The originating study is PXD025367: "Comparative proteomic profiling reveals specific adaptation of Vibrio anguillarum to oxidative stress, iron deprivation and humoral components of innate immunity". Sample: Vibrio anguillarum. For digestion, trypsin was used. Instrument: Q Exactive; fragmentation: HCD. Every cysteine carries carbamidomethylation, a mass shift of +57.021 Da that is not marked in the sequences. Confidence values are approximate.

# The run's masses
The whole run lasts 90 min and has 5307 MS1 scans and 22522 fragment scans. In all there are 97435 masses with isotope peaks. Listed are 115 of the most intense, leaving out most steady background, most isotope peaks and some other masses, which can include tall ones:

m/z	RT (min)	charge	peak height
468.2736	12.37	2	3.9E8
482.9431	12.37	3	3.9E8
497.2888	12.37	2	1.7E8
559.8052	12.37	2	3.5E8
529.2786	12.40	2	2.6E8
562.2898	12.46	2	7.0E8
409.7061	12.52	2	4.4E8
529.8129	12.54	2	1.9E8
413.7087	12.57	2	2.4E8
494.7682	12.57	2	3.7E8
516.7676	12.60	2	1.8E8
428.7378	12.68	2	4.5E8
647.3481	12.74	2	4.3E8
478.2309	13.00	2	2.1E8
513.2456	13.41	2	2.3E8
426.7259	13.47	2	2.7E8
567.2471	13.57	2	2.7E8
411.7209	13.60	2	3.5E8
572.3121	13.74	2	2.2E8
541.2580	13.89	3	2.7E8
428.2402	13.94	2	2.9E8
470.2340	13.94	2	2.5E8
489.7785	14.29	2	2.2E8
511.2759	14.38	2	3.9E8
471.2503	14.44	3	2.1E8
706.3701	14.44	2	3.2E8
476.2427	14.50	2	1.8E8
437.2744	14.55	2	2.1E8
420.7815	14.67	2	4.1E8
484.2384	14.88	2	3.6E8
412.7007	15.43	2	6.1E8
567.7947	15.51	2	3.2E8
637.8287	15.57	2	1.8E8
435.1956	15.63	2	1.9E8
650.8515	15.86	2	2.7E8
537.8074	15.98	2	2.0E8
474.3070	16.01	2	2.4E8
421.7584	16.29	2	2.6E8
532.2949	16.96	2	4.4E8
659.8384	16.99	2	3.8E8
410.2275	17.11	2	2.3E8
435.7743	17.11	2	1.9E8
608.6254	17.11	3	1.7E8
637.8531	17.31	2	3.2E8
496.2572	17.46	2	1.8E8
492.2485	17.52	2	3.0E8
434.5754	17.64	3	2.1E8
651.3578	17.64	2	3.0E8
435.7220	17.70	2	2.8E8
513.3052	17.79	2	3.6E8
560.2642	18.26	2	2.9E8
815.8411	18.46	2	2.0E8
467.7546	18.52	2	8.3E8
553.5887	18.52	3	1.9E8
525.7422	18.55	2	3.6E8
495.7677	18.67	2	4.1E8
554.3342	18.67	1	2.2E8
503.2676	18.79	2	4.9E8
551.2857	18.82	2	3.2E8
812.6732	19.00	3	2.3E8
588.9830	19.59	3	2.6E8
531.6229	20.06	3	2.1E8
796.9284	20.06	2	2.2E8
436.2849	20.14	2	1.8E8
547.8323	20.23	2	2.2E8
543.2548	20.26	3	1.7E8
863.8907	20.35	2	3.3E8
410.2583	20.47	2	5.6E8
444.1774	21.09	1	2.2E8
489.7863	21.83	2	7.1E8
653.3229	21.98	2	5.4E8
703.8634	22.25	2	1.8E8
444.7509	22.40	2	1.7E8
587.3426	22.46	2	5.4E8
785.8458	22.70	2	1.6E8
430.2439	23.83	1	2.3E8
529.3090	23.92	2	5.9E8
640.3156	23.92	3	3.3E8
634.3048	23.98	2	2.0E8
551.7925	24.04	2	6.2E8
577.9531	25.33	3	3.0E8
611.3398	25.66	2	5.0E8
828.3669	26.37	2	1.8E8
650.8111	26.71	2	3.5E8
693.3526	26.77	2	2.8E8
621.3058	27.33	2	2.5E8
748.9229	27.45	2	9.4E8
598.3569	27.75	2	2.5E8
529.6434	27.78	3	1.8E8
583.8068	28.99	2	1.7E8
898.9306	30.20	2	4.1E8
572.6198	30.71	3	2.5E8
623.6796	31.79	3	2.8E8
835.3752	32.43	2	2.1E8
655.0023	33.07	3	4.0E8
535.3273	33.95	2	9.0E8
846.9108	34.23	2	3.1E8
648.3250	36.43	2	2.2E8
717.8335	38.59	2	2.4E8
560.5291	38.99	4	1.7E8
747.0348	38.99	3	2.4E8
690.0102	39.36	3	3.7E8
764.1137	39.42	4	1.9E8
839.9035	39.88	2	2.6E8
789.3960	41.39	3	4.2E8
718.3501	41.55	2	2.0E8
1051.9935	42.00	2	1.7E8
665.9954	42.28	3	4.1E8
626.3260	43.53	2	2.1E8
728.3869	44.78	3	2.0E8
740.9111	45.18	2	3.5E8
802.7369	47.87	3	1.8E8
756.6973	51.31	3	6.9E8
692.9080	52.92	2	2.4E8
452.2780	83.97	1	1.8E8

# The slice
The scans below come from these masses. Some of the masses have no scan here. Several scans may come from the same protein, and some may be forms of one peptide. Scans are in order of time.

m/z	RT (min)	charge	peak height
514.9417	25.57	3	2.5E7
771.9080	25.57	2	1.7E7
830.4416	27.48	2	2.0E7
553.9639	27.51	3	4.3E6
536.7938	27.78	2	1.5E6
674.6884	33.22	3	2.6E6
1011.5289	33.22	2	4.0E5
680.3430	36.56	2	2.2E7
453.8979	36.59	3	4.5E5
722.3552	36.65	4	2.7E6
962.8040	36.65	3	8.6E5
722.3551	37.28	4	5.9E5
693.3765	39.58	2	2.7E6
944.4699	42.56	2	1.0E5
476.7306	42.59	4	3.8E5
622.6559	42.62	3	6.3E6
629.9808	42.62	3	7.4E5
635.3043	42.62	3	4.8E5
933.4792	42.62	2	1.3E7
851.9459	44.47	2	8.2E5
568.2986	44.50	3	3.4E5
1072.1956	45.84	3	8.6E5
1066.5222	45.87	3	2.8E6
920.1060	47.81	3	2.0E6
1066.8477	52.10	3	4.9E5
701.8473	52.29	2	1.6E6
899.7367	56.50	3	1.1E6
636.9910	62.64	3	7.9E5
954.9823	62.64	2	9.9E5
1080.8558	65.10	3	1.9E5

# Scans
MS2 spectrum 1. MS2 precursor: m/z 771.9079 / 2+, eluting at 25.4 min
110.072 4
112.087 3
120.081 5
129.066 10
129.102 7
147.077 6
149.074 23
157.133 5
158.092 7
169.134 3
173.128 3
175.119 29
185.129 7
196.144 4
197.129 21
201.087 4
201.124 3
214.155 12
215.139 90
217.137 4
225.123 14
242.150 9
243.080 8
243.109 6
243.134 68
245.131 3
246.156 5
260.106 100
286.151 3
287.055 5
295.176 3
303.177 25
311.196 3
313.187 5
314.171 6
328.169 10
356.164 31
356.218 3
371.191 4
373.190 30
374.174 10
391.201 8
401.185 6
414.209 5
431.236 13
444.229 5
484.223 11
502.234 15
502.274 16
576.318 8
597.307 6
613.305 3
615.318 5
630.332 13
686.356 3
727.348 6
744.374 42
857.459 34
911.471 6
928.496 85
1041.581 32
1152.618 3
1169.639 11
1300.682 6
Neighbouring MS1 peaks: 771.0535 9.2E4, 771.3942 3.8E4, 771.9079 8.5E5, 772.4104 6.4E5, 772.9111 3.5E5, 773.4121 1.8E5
Suggested sequence: EIMQIALNQAQGAR 0.99
Source protein: Polyribonucleotide nucleotidyltransferase (pnp, A0ABR9Z6Z0)
Interpreted peaks:
- y1, 175.119
- y2, 246.156
- y3, 303.177
- y4, 431.236
- y5, 502.274
- y6, 630.332
- y7, 744.374
- y8, 857.459
- y9, 928.496
- y10, 1041.581
- y11, 1169.639
- y12, 1300.682
- b2, 243.134
- b3, 374.174
- b4, 502.234
- b5, 615.318
- b6, 686.356
- y1-NH3, 158.092
- y3-NH3, 286.151
- y4-NH3, 414.209
- y6-NH3, 613.305
- y7-NH3, 727.348
- y9-NH3, 911.471
- y11-NH3, 1152.618
- b2-H2O, 225.123
- b3-H2O, 356.164
- b4-H2O, 484.223
- b5-H2O, 597.307
- a2, 215.139
- int(GA), 129.066
- int(IA-CO), 157.133
- int(IA), 185.129
- int(QI-CO), 214.155
- int(IM-CO), 217.137
- int(QI), 242.150
- int(NQ), 243.109
- int(IM), 245.131
- int(MQ), 260.106
- int(QIA), 313.187
- int(IMQ), 373.190
- int(MQIA), 444.229
- immonium R-NH3, 112.087

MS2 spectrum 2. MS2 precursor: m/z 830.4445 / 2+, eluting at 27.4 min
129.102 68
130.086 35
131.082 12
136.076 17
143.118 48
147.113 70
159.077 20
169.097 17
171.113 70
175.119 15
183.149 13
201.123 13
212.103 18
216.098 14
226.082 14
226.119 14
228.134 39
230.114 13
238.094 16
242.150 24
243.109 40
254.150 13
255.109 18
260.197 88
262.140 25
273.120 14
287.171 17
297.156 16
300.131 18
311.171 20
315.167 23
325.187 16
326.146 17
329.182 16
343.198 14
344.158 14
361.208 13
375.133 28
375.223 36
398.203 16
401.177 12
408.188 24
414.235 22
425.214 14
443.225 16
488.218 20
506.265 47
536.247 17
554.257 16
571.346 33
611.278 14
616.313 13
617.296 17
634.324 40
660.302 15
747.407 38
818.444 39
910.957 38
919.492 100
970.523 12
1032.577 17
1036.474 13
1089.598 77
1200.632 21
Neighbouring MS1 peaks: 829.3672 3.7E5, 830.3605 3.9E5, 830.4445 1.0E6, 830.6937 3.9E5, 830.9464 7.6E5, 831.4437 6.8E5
Suggested sequence: VAGTNQGITALQMDIK 0.99
Source protein: Polyribonucleotide nucleotidyltransferase (pnp, A0ABR9Z6Z0)
Interpreted peaks:
- y1, 147.113
- y2, 260.197
- y3, 375.223
- y4, 506.265
- y5, 634.324
- y6, 747.407
- y7, 818.444
- y8, 919.492
- y9, 1032.577
- y10, 1089.598
- b2, 171.113
- b3, 228.134
- b4, 329.182
- b5, 443.225
- y1-H2O, 129.102
- y1-NH3, 130.086
- y5-H2O, 616.313
- y5-NH3, 617.296
- y11-NH3, 1200.632
- b4-H2O, 311.171
- b5-H2O, 425.214
- b6-NH3, 554.257
- b7-NH3, 611.278
- a2, 143.118
- int(GT-CO), 131.082
- int(GT), 159.077
- int(AGT-H2O), 212.103
- int(TN), 216.098
- int(AGT), 230.114
- int(LQ), 242.150
- int(NQ), 243.109
- int(GTN-H2O), 255.109
- int(GTN), 273.120
- int(NQG), 300.131
- int(TNQ-H2O), 326.146
- int(GITA), 343.198
- int(TNQ), 344.158
- int(QMD), 375.133
- int(GTNQ), 401.177
- int(TALQ), 414.235
- int(LQMD), 488.218

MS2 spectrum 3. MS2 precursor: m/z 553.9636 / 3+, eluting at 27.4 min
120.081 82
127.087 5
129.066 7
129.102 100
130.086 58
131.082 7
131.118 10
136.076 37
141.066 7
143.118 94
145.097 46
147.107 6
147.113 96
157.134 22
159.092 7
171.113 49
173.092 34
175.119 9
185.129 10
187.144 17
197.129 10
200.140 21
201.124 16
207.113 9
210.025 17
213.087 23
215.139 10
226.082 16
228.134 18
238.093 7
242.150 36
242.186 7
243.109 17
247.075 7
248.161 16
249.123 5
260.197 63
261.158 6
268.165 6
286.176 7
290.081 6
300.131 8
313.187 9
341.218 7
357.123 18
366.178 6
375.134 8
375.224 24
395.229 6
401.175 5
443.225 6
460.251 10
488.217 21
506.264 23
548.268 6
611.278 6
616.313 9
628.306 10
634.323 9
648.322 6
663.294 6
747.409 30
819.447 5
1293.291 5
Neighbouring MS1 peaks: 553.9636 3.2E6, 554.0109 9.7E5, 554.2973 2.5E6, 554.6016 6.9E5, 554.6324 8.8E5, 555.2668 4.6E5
The same neutral mass as scan 2, at another charge and at about the same time. Recurring here: that scan's b3, b5, y1, y2, y3, y4, y5 and y6.
Suggested sequence: VAGTNQGITALQMDIK 0.99
Source protein: Polyribonucleotide nucleotidyltransferase (pnp, A0ABR9Z6Z0)
Interpreted peaks:
- y1, 147.113
- y2, 260.197
- y3, 375.224
- y4, 506.264
- y5, 634.323
- y6, 747.409
- y8²⁺, 460.251
- b2, 171.113
- b3, 228.134
- b5, 443.225
- b7, 628.306
- y1-H2O, 129.102
- y1-NH3, 130.086
- y2-H2O, 242.186
- y5-H2O, 616.313
- b7-NH3, 611.278
- a2, 143.118
- a3, 200.140
- int(AG), 129.066
- int(TA-CO), 145.097
- int(AL-CO), 157.134
- int(TA), 173.092
- int(AL), 185.129
- int(IT-CO), 187.144
- int(IT-H2O), 197.129
- int(IT), 215.139
- int(LQ), 242.150
- int(NQ), 243.109
- int(MD), 247.075
- int(ITA-H2O), 268.165
- int(ITA), 286.176
- int(NQG), 300.131
- int(ALQ), 313.187
- int(QMD), 375.134
- int(GTNQ), 401.175
- int(LQMD), 488.217

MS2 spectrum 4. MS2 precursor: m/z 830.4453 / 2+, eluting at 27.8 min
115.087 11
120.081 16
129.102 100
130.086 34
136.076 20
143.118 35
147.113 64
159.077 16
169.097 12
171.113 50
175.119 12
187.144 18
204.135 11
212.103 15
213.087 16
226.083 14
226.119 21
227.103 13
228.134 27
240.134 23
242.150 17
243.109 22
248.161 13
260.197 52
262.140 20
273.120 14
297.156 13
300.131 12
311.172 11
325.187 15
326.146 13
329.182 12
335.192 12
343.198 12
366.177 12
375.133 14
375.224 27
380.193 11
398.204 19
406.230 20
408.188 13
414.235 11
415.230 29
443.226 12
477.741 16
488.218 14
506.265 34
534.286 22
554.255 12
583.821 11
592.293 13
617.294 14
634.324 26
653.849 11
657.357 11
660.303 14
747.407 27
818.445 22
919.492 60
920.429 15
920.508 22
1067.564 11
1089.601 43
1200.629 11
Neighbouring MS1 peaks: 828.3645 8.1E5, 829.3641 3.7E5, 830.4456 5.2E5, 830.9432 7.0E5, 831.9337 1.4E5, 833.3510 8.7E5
The same precursor as scan 2 and at about the same time. Recurring here: scan 2's y2, y3, y4, y5, y6, y7, y8 and y10.
Suggested sequence: VAGTNQGITALQMDIK 0.99
Source protein: Polyribonucleotide nucleotidyltransferase (pnp, A0ABR9Z6Z0)
Interpreted peaks:
- y1, 147.113
- y2, 260.197
- y3, 375.224
- y4, 506.265
- y5, 634.324
- y6, 747.407
- y7, 818.445
- y8, 919.492
- y10, 1089.601
- b2, 171.113
- b3, 228.134
- b4, 329.182
- b5, 443.226
- y1-H2O, 129.102
- y1-NH3, 130.086
- y5-NH3, 617.294
- y11-NH3, 1200.629
- b4-H2O, 311.172
- b6-NH3, 554.255
- a2, 143.118
- a5, 415.230
- int(GT), 159.077
- int(LQ), 242.150
- int(NQ), 243.109
- int(GTN), 273.120
- int(NQG), 300.131
- int(GITA), 343.198
- int(QMD), 375.133
- int(TALQ), 414.235
- int(LQMD), 488.218

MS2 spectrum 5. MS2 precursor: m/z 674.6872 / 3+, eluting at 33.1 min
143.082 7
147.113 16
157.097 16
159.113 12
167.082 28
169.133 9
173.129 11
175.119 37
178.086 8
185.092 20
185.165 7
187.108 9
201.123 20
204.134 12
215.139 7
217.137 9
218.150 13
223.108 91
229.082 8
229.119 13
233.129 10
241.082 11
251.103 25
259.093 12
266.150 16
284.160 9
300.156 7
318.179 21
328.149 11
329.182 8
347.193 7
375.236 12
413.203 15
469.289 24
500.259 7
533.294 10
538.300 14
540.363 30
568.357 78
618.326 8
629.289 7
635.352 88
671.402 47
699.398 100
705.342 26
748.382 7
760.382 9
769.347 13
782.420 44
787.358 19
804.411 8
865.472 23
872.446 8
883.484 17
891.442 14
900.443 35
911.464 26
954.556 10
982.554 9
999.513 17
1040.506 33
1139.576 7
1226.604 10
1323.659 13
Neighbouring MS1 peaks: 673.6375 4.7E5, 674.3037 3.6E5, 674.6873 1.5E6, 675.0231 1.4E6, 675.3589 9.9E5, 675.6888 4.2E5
Suggested sequence: RGIAAVMPSVEEFPYTVR 0.99
Source protein: Polyribonucleotide nucleotidyltransferase (pnp, A0ABR9Z6Z0)
Interpreted peaks:
- y1, 175.119
- y3, 375.236
- y4, 538.300
- y5, 635.352
- y5²⁺, 318.179
- y6, 782.420
- y7, 911.464
- y8, 1040.506
- y9, 1139.576
- y10, 1226.604
- y11, 1323.659
- b5, 469.289
- b6, 568.357
- b7, 699.398
- b9, 883.484
- b10, 982.554
- y5-NH3, 618.326
- b9-H2O, 865.472
- a6, 540.363
- a7, 671.402
- a10, 954.556
- int(AA), 143.082
- int(PS-CO), 157.097
- int(SV-CO), 159.113
- int(PS-H2O), 167.082
- int(TV-CO), 173.129
- int(PS), 185.092
- int(SV), 187.108
- int(TV), 201.123
- int(VE), 229.119
- int(EE-H2O), 241.082
- int(EE), 259.093
- int(PSV-H2O), 266.150
- int(PSV), 284.160
- int(PSVE), 413.203

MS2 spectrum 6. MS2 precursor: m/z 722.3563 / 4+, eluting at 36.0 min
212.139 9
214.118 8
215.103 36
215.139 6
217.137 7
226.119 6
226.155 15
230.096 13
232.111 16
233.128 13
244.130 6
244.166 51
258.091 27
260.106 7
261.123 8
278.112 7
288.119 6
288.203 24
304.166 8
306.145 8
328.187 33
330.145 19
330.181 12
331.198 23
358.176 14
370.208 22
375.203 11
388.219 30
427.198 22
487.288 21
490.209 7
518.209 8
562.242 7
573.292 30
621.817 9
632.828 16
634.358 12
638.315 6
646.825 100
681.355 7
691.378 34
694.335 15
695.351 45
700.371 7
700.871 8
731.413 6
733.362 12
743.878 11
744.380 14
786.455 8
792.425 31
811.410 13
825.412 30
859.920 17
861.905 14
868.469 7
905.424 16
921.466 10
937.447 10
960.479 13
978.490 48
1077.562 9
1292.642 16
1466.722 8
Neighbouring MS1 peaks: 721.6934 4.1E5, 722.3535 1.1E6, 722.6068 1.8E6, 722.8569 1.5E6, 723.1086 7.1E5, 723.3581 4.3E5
Suggested sequence: KDNFLLHYNFPPYCVGETGFVGSPK 0.99
Source protein: Polyribonucleotide nucleotidyltransferase (pnp, A0ABR9Z6Z0)
Interpreted peaks:
- y2, 244.166
- y3, 331.198
- y4, 388.219
- y5, 487.288
- y6, 634.358
- y7, 691.378
- y8, 792.425
- y9, 921.466
- y10, 978.490
- y11, 1077.562
- b2, 244.130
- b3, 358.176
- b6, 731.413
- b7, 868.469
- b9²⁺, 573.292
- b10, 1292.642
- b10²⁺, 646.825
- b11²⁺, 695.351
- b12²⁺, 743.878
- b13²⁺, 825.412
- b14²⁺, 905.424
- y2-H2O, 226.155
- y4-H2O, 370.208
- y10-H2O, 960.479
- b2-H2O, 226.119
- b10-NH3²⁺, 638.315
- a3, 330.181
- int(CV-CO), 232.111
- int(PY-CO), 233.128
- int(CV), 260.106
- int(PY), 261.123
- int(YN), 278.112
- int(GET), 288.119
- int(GFV), 304.166
- int(TGF), 306.145
- int(NFL), 375.203
- int(PPYC), 518.209
- int(HYNF), 562.242
- b12²⁺ isotope, 744.380

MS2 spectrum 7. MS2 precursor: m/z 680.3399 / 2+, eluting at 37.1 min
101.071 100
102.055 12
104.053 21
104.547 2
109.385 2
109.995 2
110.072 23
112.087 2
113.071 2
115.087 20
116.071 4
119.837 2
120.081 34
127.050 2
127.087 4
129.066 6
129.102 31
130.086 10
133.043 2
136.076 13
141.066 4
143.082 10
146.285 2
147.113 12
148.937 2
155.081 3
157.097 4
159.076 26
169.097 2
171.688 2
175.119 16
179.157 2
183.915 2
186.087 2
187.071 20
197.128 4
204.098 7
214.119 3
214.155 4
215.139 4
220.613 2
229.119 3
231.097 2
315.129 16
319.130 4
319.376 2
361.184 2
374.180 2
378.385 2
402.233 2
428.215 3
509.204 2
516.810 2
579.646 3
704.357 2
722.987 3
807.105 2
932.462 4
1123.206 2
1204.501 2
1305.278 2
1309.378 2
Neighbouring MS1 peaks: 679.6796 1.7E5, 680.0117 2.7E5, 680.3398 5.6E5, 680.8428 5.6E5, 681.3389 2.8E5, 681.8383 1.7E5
Suggested sequence: DAQIIDELTGER 0.95
Source protein: Polyribonucleotide nucleotidyltransferase (pnp, A0ABR9Z6Z0)
Interpreted peaks:
- y1, 175.119
- y3, 361.184
- y6, 704.357
- y8, 932.462
- b2, 187.071
- b3, 315.129
- b4, 428.215
- a2, 159.076
- immonium Q, 101.071
- immonium E, 102.055
- immonium R-NH3, 112.087

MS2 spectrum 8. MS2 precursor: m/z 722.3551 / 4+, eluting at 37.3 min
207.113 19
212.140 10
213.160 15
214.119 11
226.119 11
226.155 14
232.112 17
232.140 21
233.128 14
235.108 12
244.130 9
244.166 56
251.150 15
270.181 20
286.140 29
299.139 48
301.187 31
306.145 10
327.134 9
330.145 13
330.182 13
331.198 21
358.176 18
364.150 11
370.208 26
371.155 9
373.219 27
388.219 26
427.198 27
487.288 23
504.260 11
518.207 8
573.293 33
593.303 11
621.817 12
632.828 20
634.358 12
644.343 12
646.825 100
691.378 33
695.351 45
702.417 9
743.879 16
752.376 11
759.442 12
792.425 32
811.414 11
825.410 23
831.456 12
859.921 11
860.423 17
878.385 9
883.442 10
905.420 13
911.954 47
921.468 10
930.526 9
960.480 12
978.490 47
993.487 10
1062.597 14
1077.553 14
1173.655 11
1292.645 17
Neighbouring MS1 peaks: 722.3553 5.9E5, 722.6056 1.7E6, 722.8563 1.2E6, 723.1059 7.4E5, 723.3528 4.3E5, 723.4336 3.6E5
The same precursor as scan 6. Recurring here: scan 6's y4, y5, y6, y7, y8, y9, y10 and y11.
Suggested sequence: KDNFLLHYNFPPYCVGETGFVGSPK 0.99
Source protein: Polyribonucleotide nucleotidyltransferase (pnp, A0ABR9Z6Z0)
Interpreted peaks:
- y2, 244.166
- y3, 331.198
- y4, 388.219
- y5, 487.288
- y6, 634.358
- y7, 691.378
- y8, 792.425
- y9, 921.468
- y10, 978.490
- y11, 1077.553
- b2, 244.130
- b3, 358.176
- b9²⁺, 573.293
- b10, 1292.645
- b10²⁺, 646.825
- b11²⁺, 695.351
- b12²⁺, 743.879
- b13²⁺, 825.410
- b14²⁺, 905.420
- y2-H2O, 226.155
- y4-H2O, 370.208
- y10-H2O, 960.480
- b2-H2O, 226.119
- a3, 330.182
- int(LH), 251.150
- int(VGE), 286.140
- int(TGF), 306.145
- int(PPYC), 518.207

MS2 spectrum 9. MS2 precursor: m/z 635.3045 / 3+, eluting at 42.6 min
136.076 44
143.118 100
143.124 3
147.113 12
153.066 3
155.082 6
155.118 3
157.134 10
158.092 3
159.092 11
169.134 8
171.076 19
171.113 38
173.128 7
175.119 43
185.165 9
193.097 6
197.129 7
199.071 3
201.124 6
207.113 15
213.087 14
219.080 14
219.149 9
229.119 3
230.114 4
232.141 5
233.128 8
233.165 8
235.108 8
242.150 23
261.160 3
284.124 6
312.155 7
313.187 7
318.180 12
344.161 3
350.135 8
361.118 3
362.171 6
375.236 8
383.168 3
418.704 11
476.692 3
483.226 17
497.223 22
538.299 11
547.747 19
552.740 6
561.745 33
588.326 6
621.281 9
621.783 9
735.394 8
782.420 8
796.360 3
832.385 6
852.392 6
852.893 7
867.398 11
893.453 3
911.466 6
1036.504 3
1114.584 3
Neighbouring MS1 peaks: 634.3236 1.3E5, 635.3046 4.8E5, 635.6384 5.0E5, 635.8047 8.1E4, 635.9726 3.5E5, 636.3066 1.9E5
Compared with scan 5, the neutral mass is about 118.15 Da lighter. Shared peaks include that scan's y1, y3, y4, y5²⁺, y6 and y7.
Suggested sequence: GIAAVMPSVEEFPYTVR + a calcium ion in place of two protons (+37.947 Da) (site open) 0.90
Source protein: Polyribonucleotide nucleotidyltransferase (pnp, A0ABR9Z6Z0)
Interpreted peaks:
- y1, 175.119
- y3, 375.236
- y4, 538.299
- y5²⁺, 318.180
- y6, 782.420
- y7, 911.466
- y13²⁺, 796.360
- y15²⁺, 867.398
- b2, 171.113
- b3, 242.150
- b4, 313.187
- y1-NH3, 158.092
- y7-H2O, 893.453
- a2, 143.118
- int(TV-CO), 173.128
- int(TV), 201.124
- int(PYT-H2O), 344.161
- int(PYT), 362.171
- immonium Y, 136.076

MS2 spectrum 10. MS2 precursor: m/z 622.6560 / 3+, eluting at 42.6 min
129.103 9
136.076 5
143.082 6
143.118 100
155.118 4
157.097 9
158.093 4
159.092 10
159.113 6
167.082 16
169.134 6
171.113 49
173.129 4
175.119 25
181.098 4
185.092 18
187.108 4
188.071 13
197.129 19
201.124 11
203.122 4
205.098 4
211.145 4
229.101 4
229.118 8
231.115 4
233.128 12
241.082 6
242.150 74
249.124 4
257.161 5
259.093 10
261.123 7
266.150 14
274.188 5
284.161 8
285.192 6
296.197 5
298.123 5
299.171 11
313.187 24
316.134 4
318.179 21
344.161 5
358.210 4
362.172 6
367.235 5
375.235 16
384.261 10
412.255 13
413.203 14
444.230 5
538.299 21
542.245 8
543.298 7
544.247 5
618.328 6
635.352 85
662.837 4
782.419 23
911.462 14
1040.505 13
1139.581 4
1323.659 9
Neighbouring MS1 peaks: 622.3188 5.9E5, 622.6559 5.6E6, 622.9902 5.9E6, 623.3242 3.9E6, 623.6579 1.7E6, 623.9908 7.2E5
Against scan 9, the neutral mass is about 37.95 Da lighter. Shared peaks include scan 9's b3, b4, y1, y3, y4, y5²⁺, y6 and y7.
Suggested sequence: GIAAVMPSVEEFPYTVR 0.99
Source protein: Polyribonucleotide nucleotidyltransferase (pnp, A0ABR9Z6Z0)
Interpreted peaks:
- y1, 175.119
- y2, 274.188
- y3, 375.235
- y4, 538.299
- y5, 635.352
- y5²⁺, 318.179
- y6, 782.419
- y7, 911.462
- y8, 1040.505
- y9, 1139.581
- y11, 1323.659
- b2, 171.113
- b3, 242.150
- b4, 313.187
- b5, 412.255
- b6, 543.298
- y1-NH3, 158.093
- y2-NH3, 257.161
- y3-NH3, 358.210
- y5-NH3, 618.328
- a2, 143.118
- a4, 285.192
- a5, 384.261
- int(AA), 143.082
- int(PS-CO), 157.097
- int(SV-CO), 159.113
- int(PS-H2O), 167.082
- int(TV-CO), 173.129
- int(PS), 185.092
- int(SV), 187.108
- int(TV), 201.124
- int(VM-CO), 203.122
- int(MP), 229.101
- int(VE), 229.118
- int(VM), 231.115
- int(PY-CO), 233.128
- int(EE-H2O), 241.082
- int(EE), 259.093
- int(PY), 261.123
- int(PSV-H2O), 266.150
- int(PSV), 284.161
- int(MPS-H2O), 298.123
- int(MPS), 316.134
- int(PYT-H2O), 344.161
- int(PYT), 362.172
- int(PSVE), 413.203
- int(PSVEE), 542.245
- immonium Y, 136.076

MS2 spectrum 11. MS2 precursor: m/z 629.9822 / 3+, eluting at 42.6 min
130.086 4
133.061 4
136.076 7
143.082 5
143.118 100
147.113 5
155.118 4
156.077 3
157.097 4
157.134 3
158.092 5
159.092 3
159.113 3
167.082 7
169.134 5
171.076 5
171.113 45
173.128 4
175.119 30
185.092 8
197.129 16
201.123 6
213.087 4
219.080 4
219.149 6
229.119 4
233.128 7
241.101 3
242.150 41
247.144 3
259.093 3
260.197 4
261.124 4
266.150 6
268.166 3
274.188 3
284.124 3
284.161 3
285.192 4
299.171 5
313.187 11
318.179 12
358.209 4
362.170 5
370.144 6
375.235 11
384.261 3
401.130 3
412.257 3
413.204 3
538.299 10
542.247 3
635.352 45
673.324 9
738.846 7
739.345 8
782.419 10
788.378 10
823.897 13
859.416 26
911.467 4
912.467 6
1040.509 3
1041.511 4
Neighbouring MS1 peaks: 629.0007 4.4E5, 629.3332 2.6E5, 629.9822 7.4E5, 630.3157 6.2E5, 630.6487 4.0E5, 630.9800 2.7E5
Relative to scan 10, this peptide measures about 21.98 Da heavier. Recurring here: scan 10's y1, y2, y3, y4, y5, y5²⁺, y6 and y7.
Suggested sequence: GIAAVMPSVEEFPYTVR with a sodium ion in place of a proton (+21.982 Da); the site is not settled 0.90
Source protein: Polyribonucleotide nucleotidyltransferase (pnp, A0ABR9Z6Z0)
Interpreted peaks:
- y1, 175.119
- y2, 274.188
- y3, 375.235
- y4, 538.299
- y5, 635.352
- y5²⁺, 318.179
- y6, 782.419
- y7, 911.467
- y11²⁺, 673.324
- y12²⁺, 738.846
- y13²⁺, 788.378
- y14²⁺, 823.897
- y15²⁺, 859.416
- b2, 171.113
- b3, 242.150
- b4, 313.187
- b5, 412.257
- y1-NH3, 158.092
- y3-NH3, 358.209
- a2, 143.118
- a4, 285.192
- a5, 384.261
- int(AA), 143.082
- int(PS-CO), 157.097
- int(PS-H2O), 167.082
- int(TV-CO), 173.128
- int(PS), 185.092
- int(TV), 201.123
- int(PY-CO), 233.128
- int(PY), 261.124
- int(PSV-H2O), 266.150
- int(PSV), 284.161
- int(PYT), 362.170
- immonium Y, 136.076
- y12²⁺ isotope, 739.345

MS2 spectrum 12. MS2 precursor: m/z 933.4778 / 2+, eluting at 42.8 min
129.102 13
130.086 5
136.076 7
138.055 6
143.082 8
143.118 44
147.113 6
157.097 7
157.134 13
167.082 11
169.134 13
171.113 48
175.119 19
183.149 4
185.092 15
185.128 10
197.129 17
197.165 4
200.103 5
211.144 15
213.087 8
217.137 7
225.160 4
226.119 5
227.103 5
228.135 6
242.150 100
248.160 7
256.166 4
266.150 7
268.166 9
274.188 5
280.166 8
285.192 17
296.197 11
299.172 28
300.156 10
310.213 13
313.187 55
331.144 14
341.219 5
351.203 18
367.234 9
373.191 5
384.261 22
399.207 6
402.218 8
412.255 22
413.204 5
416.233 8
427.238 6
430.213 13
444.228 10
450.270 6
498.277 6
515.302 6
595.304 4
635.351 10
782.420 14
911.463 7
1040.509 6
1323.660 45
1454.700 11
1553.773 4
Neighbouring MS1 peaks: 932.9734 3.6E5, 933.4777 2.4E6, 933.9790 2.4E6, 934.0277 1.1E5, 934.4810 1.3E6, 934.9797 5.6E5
The same neutral mass as scan 10, at another charge and at about the same time. Recurring here: that scan's b5, y1, y2, y5, y6, y7, y8 and y11.
Suggested sequence: GIAAVMPSVEEFPYTVR 0.99
Source protein: Polyribonucleotide nucleotidyltransferase (pnp, A0ABR9Z6Z0)
Interpreted peaks:
- y1, 175.119
- y2, 274.188
- y5, 635.351
- y6, 782.420
- y7, 911.463
- y8, 1040.509
- y11, 1323.660
- y12, 1454.700
- y13, 1553.773
- b2, 171.113
- b3, 242.150
- b4, 313.187
- b5, 412.255
- a2, 143.118
- a4, 285.192
- a5, 384.261
- int(AA), 143.082
- int(PS-CO), 157.097
- int(IA-CO), 157.134
- int(PS-H2O), 167.082
- int(PS), 185.092
- int(IA), 185.128
- int(IAA), 256.166
- int(AAVM), 373.191
- int(AVMP), 399.207
- int(PSVE), 413.204
- immonium Y, 136.076

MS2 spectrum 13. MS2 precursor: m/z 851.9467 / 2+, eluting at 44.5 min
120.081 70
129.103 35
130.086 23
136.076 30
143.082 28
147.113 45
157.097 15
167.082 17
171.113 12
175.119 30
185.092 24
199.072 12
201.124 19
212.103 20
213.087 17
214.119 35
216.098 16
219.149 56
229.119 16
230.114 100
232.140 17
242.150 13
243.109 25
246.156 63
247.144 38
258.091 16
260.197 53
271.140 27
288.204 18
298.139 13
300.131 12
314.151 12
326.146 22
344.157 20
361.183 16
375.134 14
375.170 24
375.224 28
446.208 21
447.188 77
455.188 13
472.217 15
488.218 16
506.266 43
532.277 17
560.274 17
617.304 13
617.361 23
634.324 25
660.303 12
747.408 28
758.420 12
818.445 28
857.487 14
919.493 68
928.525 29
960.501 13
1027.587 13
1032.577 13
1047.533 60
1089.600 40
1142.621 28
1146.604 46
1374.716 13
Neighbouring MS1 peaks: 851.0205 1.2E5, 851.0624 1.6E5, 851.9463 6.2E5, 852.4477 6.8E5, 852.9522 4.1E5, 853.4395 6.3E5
Compared with scan 4, the neutral mass is about 43.00 Da heavier. Shared peaks include that scan's y2, y3, y4, y5, y6, y7, y8 and y10. Moved by the same mass: scan 4's b2 to 214.119, b3 to 271.140.
Suggested sequence: (carb)-VAGTNQGITALQMDIK 0.85; else something else 0.15
Source protein: Polyribonucleotide nucleotidyltransferase (pnp, A0ABR9Z6Z0)
Interpreted peaks:
- y1, 147.113
- y2, 260.197
- y3, 375.224
- y4, 506.266
- y5, 634.324
- y6, 747.408
- y7, 818.445
- y8, 919.493
- y9, 1032.577
- y10, 1089.600
- b1, 143.082
- b2, 214.119
- b3, 271.140
- y1-H2O, 129.103
- y1-NH3, 130.086
- int(AGT-H2O), 212.103
- int(AGT), 230.114
- int(NQG), 300.131
- int(TNQ-H2O), 326.146
- int(TNQ), 344.157
- int(QMD), 375.134
- int(LQMD), 488.218

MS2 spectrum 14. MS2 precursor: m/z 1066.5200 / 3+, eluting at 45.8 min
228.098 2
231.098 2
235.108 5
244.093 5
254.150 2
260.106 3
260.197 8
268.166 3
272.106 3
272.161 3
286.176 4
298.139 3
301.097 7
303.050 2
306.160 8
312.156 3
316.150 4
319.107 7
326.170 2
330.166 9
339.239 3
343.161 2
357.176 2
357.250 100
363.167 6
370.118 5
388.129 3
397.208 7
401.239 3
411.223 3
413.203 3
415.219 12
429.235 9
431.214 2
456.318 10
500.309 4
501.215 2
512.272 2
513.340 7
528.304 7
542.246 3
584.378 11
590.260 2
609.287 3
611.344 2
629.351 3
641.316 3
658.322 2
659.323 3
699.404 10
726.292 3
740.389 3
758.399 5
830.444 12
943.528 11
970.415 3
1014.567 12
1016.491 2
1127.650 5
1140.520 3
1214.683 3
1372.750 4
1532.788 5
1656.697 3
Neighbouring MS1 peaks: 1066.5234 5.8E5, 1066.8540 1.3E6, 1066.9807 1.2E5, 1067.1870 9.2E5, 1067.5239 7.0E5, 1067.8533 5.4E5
Suggested sequence: VVSEITESNGSSSMASVCGTSLALMDAGVPIK 0.99
Source protein: Polyribonucleotide nucleotidyltransferase (pnp, A0ABR9Z6Z0)
Interpreted peaks:
- y2, 260.197
- y3, 357.250
- y4, 456.318
- y5, 513.340
- y6, 584.378
- y7, 699.404
- y8, 830.444
- y9, 943.528
- y10, 1014.567
- y11, 1127.650
- y12, 1214.683
- y14, 1372.750
- y15, 1532.788
- b3, 286.176
- b4, 415.219
- b5, 528.304
- b6, 629.351
- b7, 758.399
- b10, 1016.491
- y3-H2O, 339.239
- b3-H2O, 268.166
- b4-H2O, 397.208
- b6-H2O, 611.344
- b7-H2O, 740.389
- a5, 500.309
- int(TE), 231.098
- int(DAG), 244.093
- int(GVP), 254.150
- int(VC), 260.106
- int(SLA), 272.161
- int(VSE-H2O), 298.139
- int(CGT-H2O), 301.097
- int(SEI-H2O), 312.156
- int(VSE), 316.150
- int(CGT), 319.107
- int(SEI), 330.166
- int(DAGV), 343.161
- int(VSEI), 429.235
- int(SEIT), 431.214

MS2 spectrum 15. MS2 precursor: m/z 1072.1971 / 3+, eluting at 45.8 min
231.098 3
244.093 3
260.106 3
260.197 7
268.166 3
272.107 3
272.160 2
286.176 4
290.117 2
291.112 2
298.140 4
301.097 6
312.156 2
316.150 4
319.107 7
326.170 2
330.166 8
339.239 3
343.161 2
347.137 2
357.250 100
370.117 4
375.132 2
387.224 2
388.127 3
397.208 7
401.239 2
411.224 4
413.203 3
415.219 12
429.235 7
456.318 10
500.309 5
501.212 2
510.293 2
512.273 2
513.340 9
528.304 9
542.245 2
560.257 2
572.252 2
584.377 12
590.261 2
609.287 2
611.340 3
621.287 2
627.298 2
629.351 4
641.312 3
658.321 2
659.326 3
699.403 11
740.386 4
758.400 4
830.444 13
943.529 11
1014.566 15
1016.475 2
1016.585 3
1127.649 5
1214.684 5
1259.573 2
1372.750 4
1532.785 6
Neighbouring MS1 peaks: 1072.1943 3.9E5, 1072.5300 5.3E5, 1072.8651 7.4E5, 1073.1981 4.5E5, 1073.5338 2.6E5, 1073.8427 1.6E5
Suggested sequence: VVSEITESNGSSSM(ox)ASVCGTSLALMDAGVPIK at M+1 0.85; else something else 0.15
Source protein: Polyribonucleotide nucleotidyltransferase (pnp, A0ABR9Z6Z0)
Interpreted peaks:
- y2, 260.197
- y3, 357.250
- y4, 456.318
- y5, 513.340
- y6, 584.377
- y7, 699.403
- y8, 830.444
- y9, 943.529
- y10, 1014.566
- y11, 1127.649
- y12, 1214.684
- y14, 1372.750
- y15, 1532.785
- b3, 286.176
- b4, 415.219
- b5, 528.304
- b6, 629.351
- b7, 758.400
- y3-H2O, 339.239
- b3-H2O, 268.166
- b4-H2O, 397.208
- b5-H2O, 510.293
- b6-H2O, 611.340
- b7-H2O, 740.386
- b13-H2O, 1259.573
- a4, 387.224
- a5, 500.309
- int(TE), 231.098
- int(DAG), 244.093
- int(VC), 260.106
- int(SLA), 272.160
- int(VSE-H2O), 298.140
- int(CGT-H2O), 301.097
- int(SEI-H2O), 312.156
- int(VSE), 316.150
- int(CGT), 319.107
- int(SEI), 330.166
- int(DAGV), 343.161
- int(SVC), 347.137
- int(MDAG), 375.132
- int(VSEI), 429.235

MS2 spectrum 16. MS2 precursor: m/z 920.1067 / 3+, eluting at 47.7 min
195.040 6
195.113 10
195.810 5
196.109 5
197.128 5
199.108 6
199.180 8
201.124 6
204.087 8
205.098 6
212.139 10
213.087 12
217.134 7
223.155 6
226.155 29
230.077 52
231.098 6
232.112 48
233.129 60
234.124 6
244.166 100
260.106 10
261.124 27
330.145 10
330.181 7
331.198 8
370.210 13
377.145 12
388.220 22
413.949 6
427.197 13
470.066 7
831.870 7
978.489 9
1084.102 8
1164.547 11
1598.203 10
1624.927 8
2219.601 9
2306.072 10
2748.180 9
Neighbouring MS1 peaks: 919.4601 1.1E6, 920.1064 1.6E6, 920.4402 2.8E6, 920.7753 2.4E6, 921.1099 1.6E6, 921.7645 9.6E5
Relative to scan 8, the neutral mass is about 128.09 Da lighter. Recurring here: that scan's y2, y3, y4 and y10. Shifted by that mass: scan 8's b3 to 230.077 (b2 here), b10 to 1164.547 (b9 here).
Suggested sequence: DNFLLHYNFPPYCVGETGFVGSPK 0.90
Source protein: Polyribonucleotide nucleotidyltransferase (pnp, A0ABR9Z6Z0)
Interpreted peaks:
- y2, 244.166
- y3, 331.198
- y4, 388.220
- y10, 978.489
- b2, 230.077
- b3, 377.145
- b9, 1164.547
- y2-H2O, 226.155
- y4-H2O, 370.210

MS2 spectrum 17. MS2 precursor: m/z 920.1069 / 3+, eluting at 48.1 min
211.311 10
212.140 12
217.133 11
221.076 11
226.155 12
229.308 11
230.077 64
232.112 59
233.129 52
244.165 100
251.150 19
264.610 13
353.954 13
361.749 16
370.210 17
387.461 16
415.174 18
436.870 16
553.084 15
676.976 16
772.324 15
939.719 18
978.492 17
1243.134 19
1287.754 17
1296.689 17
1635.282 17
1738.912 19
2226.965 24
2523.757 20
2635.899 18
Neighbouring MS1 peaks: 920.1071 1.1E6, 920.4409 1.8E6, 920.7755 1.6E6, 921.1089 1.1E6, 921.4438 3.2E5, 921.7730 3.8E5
The same precursor as scan 16 and at about the same time. The peaks in common include that scan's b2, y2 and y10.
Suggested sequence: DNFLLHYNFPPYCVGETGFVGSPK 0.60; else something else 0.40
Source protein: Polyribonucleotide nucleotidyltransferase (pnp, A0ABR9Z6Z0), if the peptide is right
Interpreted peaks:
- y2, 244.165
- y10, 978.492
- b2, 230.077
- y2-H2O, 226.155
- y4-H2O, 370.210
- int(HYN), 415.174

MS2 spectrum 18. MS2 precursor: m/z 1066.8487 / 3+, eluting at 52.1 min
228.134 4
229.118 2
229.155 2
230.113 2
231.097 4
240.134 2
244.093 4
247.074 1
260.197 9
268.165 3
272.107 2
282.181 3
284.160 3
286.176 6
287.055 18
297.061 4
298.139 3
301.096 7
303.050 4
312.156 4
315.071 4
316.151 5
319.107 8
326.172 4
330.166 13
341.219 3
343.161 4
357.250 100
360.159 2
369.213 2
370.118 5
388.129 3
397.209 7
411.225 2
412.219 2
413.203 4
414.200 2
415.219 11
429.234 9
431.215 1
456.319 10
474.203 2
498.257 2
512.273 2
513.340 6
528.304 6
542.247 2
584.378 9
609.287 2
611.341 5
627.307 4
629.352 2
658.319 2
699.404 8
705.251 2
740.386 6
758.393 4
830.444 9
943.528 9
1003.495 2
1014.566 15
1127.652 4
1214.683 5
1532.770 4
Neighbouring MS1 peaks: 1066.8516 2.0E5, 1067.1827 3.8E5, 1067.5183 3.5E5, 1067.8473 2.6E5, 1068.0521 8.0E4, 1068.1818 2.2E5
Compared with scan 14, the neutral mass is about 0.99 Da heavier. The peaks in common include that scan's y6, y7, y8, y9, y10, y11, y12 and y15.
Suggested sequence: VVSEITESN(deam)GSSSMASVCGTSLALMDAGVPIK 0.85; else something else 0.15
Source protein: Polyribonucleotide nucleotidyltransferase (pnp, A0ABR9Z6Z0)
Interpreted peaks:
- y2, 260.197
- y3, 357.250
- y4, 456.319
- y5, 513.340
- y6, 584.378
- y7, 699.404
- y8, 830.444
- y9, 943.528
- y10, 1014.566
- y11, 1127.652
- y12, 1214.683
- y15, 1532.770
- b3, 286.176
- b4, 415.219
- b5, 528.304
- b6, 629.352
- b7, 758.393
- b3-H2O, 268.165
- b4-H2O, 397.209
- b6-H2O, 611.341
- b7-H2O, 740.386
- int(AGV), 228.134
- int(TE), 231.097
- int(DAG), 244.093
- int(MD), 247.074
- int(VSE-H2O), 298.139
- int(CGT-H2O), 301.096
- int(SEI-H2O), 312.156
- int(VSE), 316.151
- int(CGT), 319.107
- int(SEI), 330.166
- int(DAGV), 343.161
- int(LMD), 360.159
- int(VSEI), 429.234
- int(SEIT), 431.215

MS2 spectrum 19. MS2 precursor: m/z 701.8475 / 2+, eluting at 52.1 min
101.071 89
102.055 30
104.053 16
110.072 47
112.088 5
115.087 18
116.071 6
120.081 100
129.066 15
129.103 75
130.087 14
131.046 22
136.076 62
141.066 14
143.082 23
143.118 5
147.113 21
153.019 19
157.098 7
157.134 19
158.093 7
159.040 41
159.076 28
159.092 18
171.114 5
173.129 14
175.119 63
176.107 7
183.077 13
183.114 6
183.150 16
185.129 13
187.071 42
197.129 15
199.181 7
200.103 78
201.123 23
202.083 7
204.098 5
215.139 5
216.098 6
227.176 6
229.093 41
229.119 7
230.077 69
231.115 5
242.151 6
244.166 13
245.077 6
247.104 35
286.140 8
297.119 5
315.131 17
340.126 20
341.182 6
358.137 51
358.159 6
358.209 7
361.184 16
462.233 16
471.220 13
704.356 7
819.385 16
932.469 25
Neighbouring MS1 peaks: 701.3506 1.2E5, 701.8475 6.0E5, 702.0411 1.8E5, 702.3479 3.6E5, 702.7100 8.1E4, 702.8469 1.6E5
Compared with scan 7, this peptide measures about 43.02 Da heavier. Recurring here: that scan's y1, y3, y6 and y8. Moved by the same mass: that scan's b3 to 358.137, b4 to 471.220.
Suggested sequence: (carb)-DAQIIDELTGER 0.85; else something else 0.15
Source protein: Polyribonucleotide nucleotidyltransferase (pnp, A0ABR9Z6Z0)
Interpreted peaks:
- y1, 175.119
- y3, 361.184
- y4, 462.233
- y6, 704.356
- y7, 819.385
- y8, 932.469
- b1, 159.040
- b2, 230.077
- b3, 358.137
- b4, 471.220
- y1-NH3, 158.093
- b3-H2O, 340.126
- a1, 131.046
- a2, 202.083
- int(IDE), 358.159
- immonium Q, 101.071
- immonium E, 102.055
- immonium R-NH3, 112.088

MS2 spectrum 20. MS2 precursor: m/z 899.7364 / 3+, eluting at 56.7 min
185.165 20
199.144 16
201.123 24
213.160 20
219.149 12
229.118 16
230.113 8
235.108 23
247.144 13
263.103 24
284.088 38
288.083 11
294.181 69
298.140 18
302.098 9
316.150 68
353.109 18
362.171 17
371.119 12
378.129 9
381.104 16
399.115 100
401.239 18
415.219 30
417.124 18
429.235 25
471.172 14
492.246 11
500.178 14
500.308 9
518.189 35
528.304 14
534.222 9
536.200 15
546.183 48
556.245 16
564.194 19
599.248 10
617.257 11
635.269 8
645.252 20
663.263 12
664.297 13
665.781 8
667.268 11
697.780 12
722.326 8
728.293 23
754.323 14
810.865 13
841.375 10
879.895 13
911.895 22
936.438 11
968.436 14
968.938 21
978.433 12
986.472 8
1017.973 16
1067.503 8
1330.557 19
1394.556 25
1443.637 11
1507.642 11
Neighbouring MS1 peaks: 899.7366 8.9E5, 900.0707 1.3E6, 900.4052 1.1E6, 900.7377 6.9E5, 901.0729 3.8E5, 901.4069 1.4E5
Suggested sequence: EGDDFVVLSDILGDEDHLGDM(ox)DFK 0.99
Source protein: Polyribonucleotide nucleotidyltransferase (pnp, A0ABR9Z6Z0)
Interpreted peaks:
- y2, 294.181
- y4, 556.245
- y6, 728.293
- y7, 841.375
- y8, 978.433
- y12, 1394.556
- y12²⁺, 697.780
- y13, 1507.642
- y13²⁺, 754.323
- y14²⁺, 810.865
- y16²⁺, 911.895
- y17²⁺, 968.436
- y18²⁺, 1017.973
- y19²⁺, 1067.503
- b3, 302.098
- b4, 417.124
- b5, 564.194
- b6, 663.263
- y4-CH4SO, 492.246
- y6-CH4SO, 664.297
- y12-CH4SO, 1330.557
- y12-CH4SO²⁺, 665.781
- y13-CH4SO, 1443.637
- y13-CH4SO²⁺, 722.326
- y16-CH4SO²⁺, 879.895
- y17-CH4SO²⁺, 936.438
- b3-H2O, 284.088
- b4-H2O, 399.115
- b5-H2O, 546.183
- b6-H2O, 645.252
- a5, 536.200
- a6, 635.269
- int(VL-CO), 185.165
- int(VV), 199.144
- int(LS), 201.123
- int(VL), 213.160
- int(FV-CO), 219.149
- int(DI), 229.118
- int(DF-CO), 235.108
- int(FV), 247.144
- int(DF), 263.103
- int(GDD), 288.083
- int(LSD-H2O), 298.140
- int(LSD), 316.150
- int(DFV), 362.171
- int(DDF), 378.129
- int(VLSD), 415.219
- int(LSDI), 429.235
- y17²⁺ isotope, 968.938

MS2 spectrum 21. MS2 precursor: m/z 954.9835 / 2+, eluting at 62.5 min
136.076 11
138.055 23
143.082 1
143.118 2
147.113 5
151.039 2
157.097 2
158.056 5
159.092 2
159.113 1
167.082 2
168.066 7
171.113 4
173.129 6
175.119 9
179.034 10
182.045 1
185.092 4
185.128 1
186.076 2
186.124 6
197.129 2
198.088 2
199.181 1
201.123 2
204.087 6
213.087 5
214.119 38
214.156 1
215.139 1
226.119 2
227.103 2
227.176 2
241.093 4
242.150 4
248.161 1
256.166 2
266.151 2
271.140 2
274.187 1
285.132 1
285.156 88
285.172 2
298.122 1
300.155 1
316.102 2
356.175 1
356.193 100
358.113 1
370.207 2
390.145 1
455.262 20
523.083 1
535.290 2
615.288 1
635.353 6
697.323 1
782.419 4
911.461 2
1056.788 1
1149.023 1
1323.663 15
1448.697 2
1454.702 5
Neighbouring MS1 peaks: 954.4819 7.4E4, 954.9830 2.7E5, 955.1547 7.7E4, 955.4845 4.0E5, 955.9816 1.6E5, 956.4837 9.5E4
Against scan 10, the neutral mass is about 43.01 Da heavier. The peaks in common include that scan's y1, y2, y5, y6, y7 and y11. Shifted by that mass: scan 10's b2 to 214.119, b3 to 285.156, b4 to 356.193, b5 to 455.262.
Suggested sequence: (carb)-GIAAVMPSVEEFPYTVR 0.90
Source protein: Polyribonucleotide nucleotidyltransferase (pnp, A0ABR9Z6Z0)
Interpreted peaks:
- y1, 175.119
- y2, 274.187
- y5, 635.353
- y6, 782.419
- y7, 911.461
- y11, 1323.663
- y12, 1454.702
- b2, 214.119
- b3, 285.156
- b4, 356.193
- b5, 455.262
- a2, 186.124
- int(AA), 143.082
- int(AV-CO), 143.118
- int(PS-CO), 157.097
- int(PS-H2O), 167.082
- int(AV), 171.113
- int(TV-CO), 173.129
- int(PS), 185.092
- int(IA), 185.128
- int(TV), 201.123
- int(AAV), 242.150
- int(IAA), 256.166
- immonium Y, 136.076

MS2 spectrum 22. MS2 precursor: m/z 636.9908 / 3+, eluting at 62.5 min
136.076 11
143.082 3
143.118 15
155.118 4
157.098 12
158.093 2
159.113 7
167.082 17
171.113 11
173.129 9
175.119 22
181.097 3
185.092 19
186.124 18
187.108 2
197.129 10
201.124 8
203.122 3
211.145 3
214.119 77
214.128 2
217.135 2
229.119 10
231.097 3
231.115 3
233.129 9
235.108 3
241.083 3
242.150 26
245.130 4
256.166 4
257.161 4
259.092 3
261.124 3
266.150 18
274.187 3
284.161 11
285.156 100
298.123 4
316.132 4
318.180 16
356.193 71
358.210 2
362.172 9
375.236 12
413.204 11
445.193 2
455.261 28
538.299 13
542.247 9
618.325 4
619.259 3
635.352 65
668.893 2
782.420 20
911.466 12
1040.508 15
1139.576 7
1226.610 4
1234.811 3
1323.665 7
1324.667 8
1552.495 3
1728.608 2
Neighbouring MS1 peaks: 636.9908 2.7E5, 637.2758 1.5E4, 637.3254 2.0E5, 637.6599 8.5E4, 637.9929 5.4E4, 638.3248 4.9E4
Same neutral mass as scan 21, at another charge and at about the same time. Recurring here: scan 21's b4, b5, y1, y2, y5, y6, y7 and y11.
Suggested sequence: (carb)-GIAAVMPSVEEFPYTVR 0.90
Source protein: Polyribonucleotide nucleotidyltransferase (pnp, A0ABR9Z6Z0)
Interpreted peaks:
- y1, 175.119
- y2, 274.187
- y3, 375.236
- y4, 538.299
- y5, 635.352
- y5²⁺, 318.180
- y6, 782.420
- y7, 911.466
- y8, 1040.508
- y9, 1139.576
- y10, 1226.610
- y11, 1323.665
- b2, 214.119
- b3, 285.156
- b4, 356.193
- b5, 455.261
- y1-NH3, 158.093
- y3-NH3, 358.210
- y5-NH3, 618.325
- a2, 186.124
- a3, 257.161
- int(AA), 143.082
- int(AV-CO), 143.118
- int(PS-CO), 157.098
- int(SV-CO), 159.113
- int(PS-H2O), 167.082
- int(AV), 171.113
- int(TV-CO), 173.129
- int(PS), 185.092
- int(SV), 187.108
- int(TV), 201.124
- int(VM-CO), 203.122
- int(FP-CO), 217.135
- int(VE), 229.119
- int(EE-CO), 231.097
- int(VM), 231.115
- int(PY-CO), 233.129
- int(EE-H2O), 241.083
- int(AAV), 242.150
- int(FP), 245.130
- int(IAA), 256.166
- int(EE), 259.092
- int(PY), 261.124
- int(PSV-H2O), 266.150
- int(PSV), 284.161
- int(MPS-H2O), 298.123
- int(MPS), 316.132
- int(PYT), 362.172
- int(PSVE), 413.204
- int(SVEE), 445.193
- int(PSVEE), 542.247
- immonium Y, 136.076
- y11 isotope, 1324.667

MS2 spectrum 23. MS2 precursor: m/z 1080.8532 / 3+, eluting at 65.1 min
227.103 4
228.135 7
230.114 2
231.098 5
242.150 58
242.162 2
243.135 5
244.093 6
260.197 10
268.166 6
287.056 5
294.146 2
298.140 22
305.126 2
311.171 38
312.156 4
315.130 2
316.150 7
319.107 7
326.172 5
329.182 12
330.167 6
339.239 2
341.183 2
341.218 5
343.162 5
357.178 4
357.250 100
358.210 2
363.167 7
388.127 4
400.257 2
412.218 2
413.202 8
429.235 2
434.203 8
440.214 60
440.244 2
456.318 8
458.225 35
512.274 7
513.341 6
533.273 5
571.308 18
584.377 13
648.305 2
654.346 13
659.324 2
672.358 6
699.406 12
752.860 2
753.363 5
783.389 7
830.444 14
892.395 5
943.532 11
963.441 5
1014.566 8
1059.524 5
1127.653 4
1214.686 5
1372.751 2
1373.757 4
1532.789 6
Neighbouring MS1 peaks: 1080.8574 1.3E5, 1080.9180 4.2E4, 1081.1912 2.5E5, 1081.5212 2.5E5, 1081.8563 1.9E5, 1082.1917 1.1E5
Compared with scan 14, the neutral mass is about 43.00 Da heavier. The peaks in common include that scan's y7, y8, y9, y10, y11, y12, y14 and y15. Moved by the same mass: that scan's b3 to 329.182, b4 to 458.225, b5 to 571.308, b6 to 672.358.
Suggested sequence: (carb)-VVSEITESNGSSSMASVCGTSLALMDAGVPIK 0.90
Source protein: Polyribonucleotide nucleotidyltransferase (pnp, A0ABR9Z6Z0)
Interpreted peaks:
- y2, 260.197
- y3, 357.250
- y4, 456.318
- y5, 513.341
- y6, 584.377
- y7, 699.406
- y8, 830.444
- y9, 943.532
- y10, 1014.566
- y11, 1127.653
- y12, 1214.686
- y14, 1372.751
- y15, 1532.789
- b2, 242.150
- b3, 329.182
- b4, 458.225
- b5, 571.308
- b6, 672.358
- y3-H2O, 339.239
- b3-H2O, 311.171
- b4-H2O, 440.214
- b6-H2O, 654.346
- b7-H2O, 783.389
- int(AGV), 228.135
- int(TE), 231.098
- int(EI), 243.135
- int(DAG), 244.093
- int(VSE-H2O), 298.140
- int(SEI-H2O), 312.156
- int(VSE), 316.150
- int(CGT), 319.107
- int(SEI), 330.167
- int(DAGV), 343.162
- int(VSEI), 429.235

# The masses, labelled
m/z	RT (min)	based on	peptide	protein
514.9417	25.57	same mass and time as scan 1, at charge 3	EIMQIALNQAQGAR	pnp
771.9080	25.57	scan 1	EIMQIALNQAQGAR	pnp
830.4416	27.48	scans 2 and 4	VAGTNQGITALQMDIK	pnp
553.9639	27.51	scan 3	VAGTNQGITALQMDIK	pnp
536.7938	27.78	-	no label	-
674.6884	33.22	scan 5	RGIAAVMPSVEEFPYTVR	pnp
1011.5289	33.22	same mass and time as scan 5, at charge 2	RGIAAVMPSVEEFPYTVR	pnp
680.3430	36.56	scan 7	DAQIIDELTGER	pnp
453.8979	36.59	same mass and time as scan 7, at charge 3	DAQIIDELTGER	pnp
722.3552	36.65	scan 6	KDNFLLHYNFPPYCVGETGFVGSPK	pnp
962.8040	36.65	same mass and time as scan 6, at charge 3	KDNFLLHYNFPPYCVGETGFVGSPK	pnp
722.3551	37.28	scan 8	KDNFLLHYNFPPYCVGETGFVGSPK	pnp
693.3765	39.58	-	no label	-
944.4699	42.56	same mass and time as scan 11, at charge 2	GIAAVMPSVEEFPYTVR + a sodium ion in place of a proton (+21.982 Da) (site open)	pnp
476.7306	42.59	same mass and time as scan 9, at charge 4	GIAAVMPSVEEFPYTVR with a calcium ion in place of two protons (+37.947 Da) (unlocalised)	pnp
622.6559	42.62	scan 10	GIAAVMPSVEEFPYTVR	pnp
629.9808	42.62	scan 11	GIAAVMPSVEEFPYTVR with a sodium ion in place of a proton (+21.982 Da); the site is not settled	pnp
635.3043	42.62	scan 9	GIAAVMPSVEEFPYTVR + a calcium ion in place of two protons (+37.947 Da) (site open)	pnp
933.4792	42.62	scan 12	GIAAVMPSVEEFPYTVR	pnp
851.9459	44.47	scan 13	(carb)-VAGTNQGITALQMDIK	pnp
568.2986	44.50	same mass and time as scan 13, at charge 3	(carb)-VAGTNQGITALQMDIK	pnp
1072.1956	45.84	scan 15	VVSEITESNGSSSM(ox)ASVCGTSLALMDAGVPIK at M+1	pnp
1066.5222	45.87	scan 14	VVSEITESNGSSSMASVCGTSLALMDAGVPIK	pnp
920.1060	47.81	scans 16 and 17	DNFLLHYNFPPYCVGETGFVGSPK	pnp
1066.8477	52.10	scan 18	VVSEITESN(deam)GSSSMASVCGTSLALMDAGVPIK	pnp
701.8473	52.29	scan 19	(carb)-DAQIIDELTGER	pnp
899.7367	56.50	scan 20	EGDDFVVLSDILGDEDHLGDM(ox)DFK	pnp
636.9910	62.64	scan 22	(carb)-GIAAVMPSVEEFPYTVR	pnp
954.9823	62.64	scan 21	(carb)-GIAAVMPSVEEFPYTVR	pnp
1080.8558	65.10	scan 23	(carb)-VVSEITESNGSSSMASVCGTSLALMDAGVPIK	pnp

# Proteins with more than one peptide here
- Scans 1, 2, 3, 4, 5, 6, 7, 8, 9, 10, 11, 12, 13, 14, 15, 16, 18, 19, 20, 21, 22 and 23: 9 peptides of Polyribonucleotide nucleotidyltransferase (pnp, A0ABR9Z6Z0). These scans cover residues 362-398, 410-459, 472-511 and 518-531 of its 708 residues. Scan 17 may belong here too.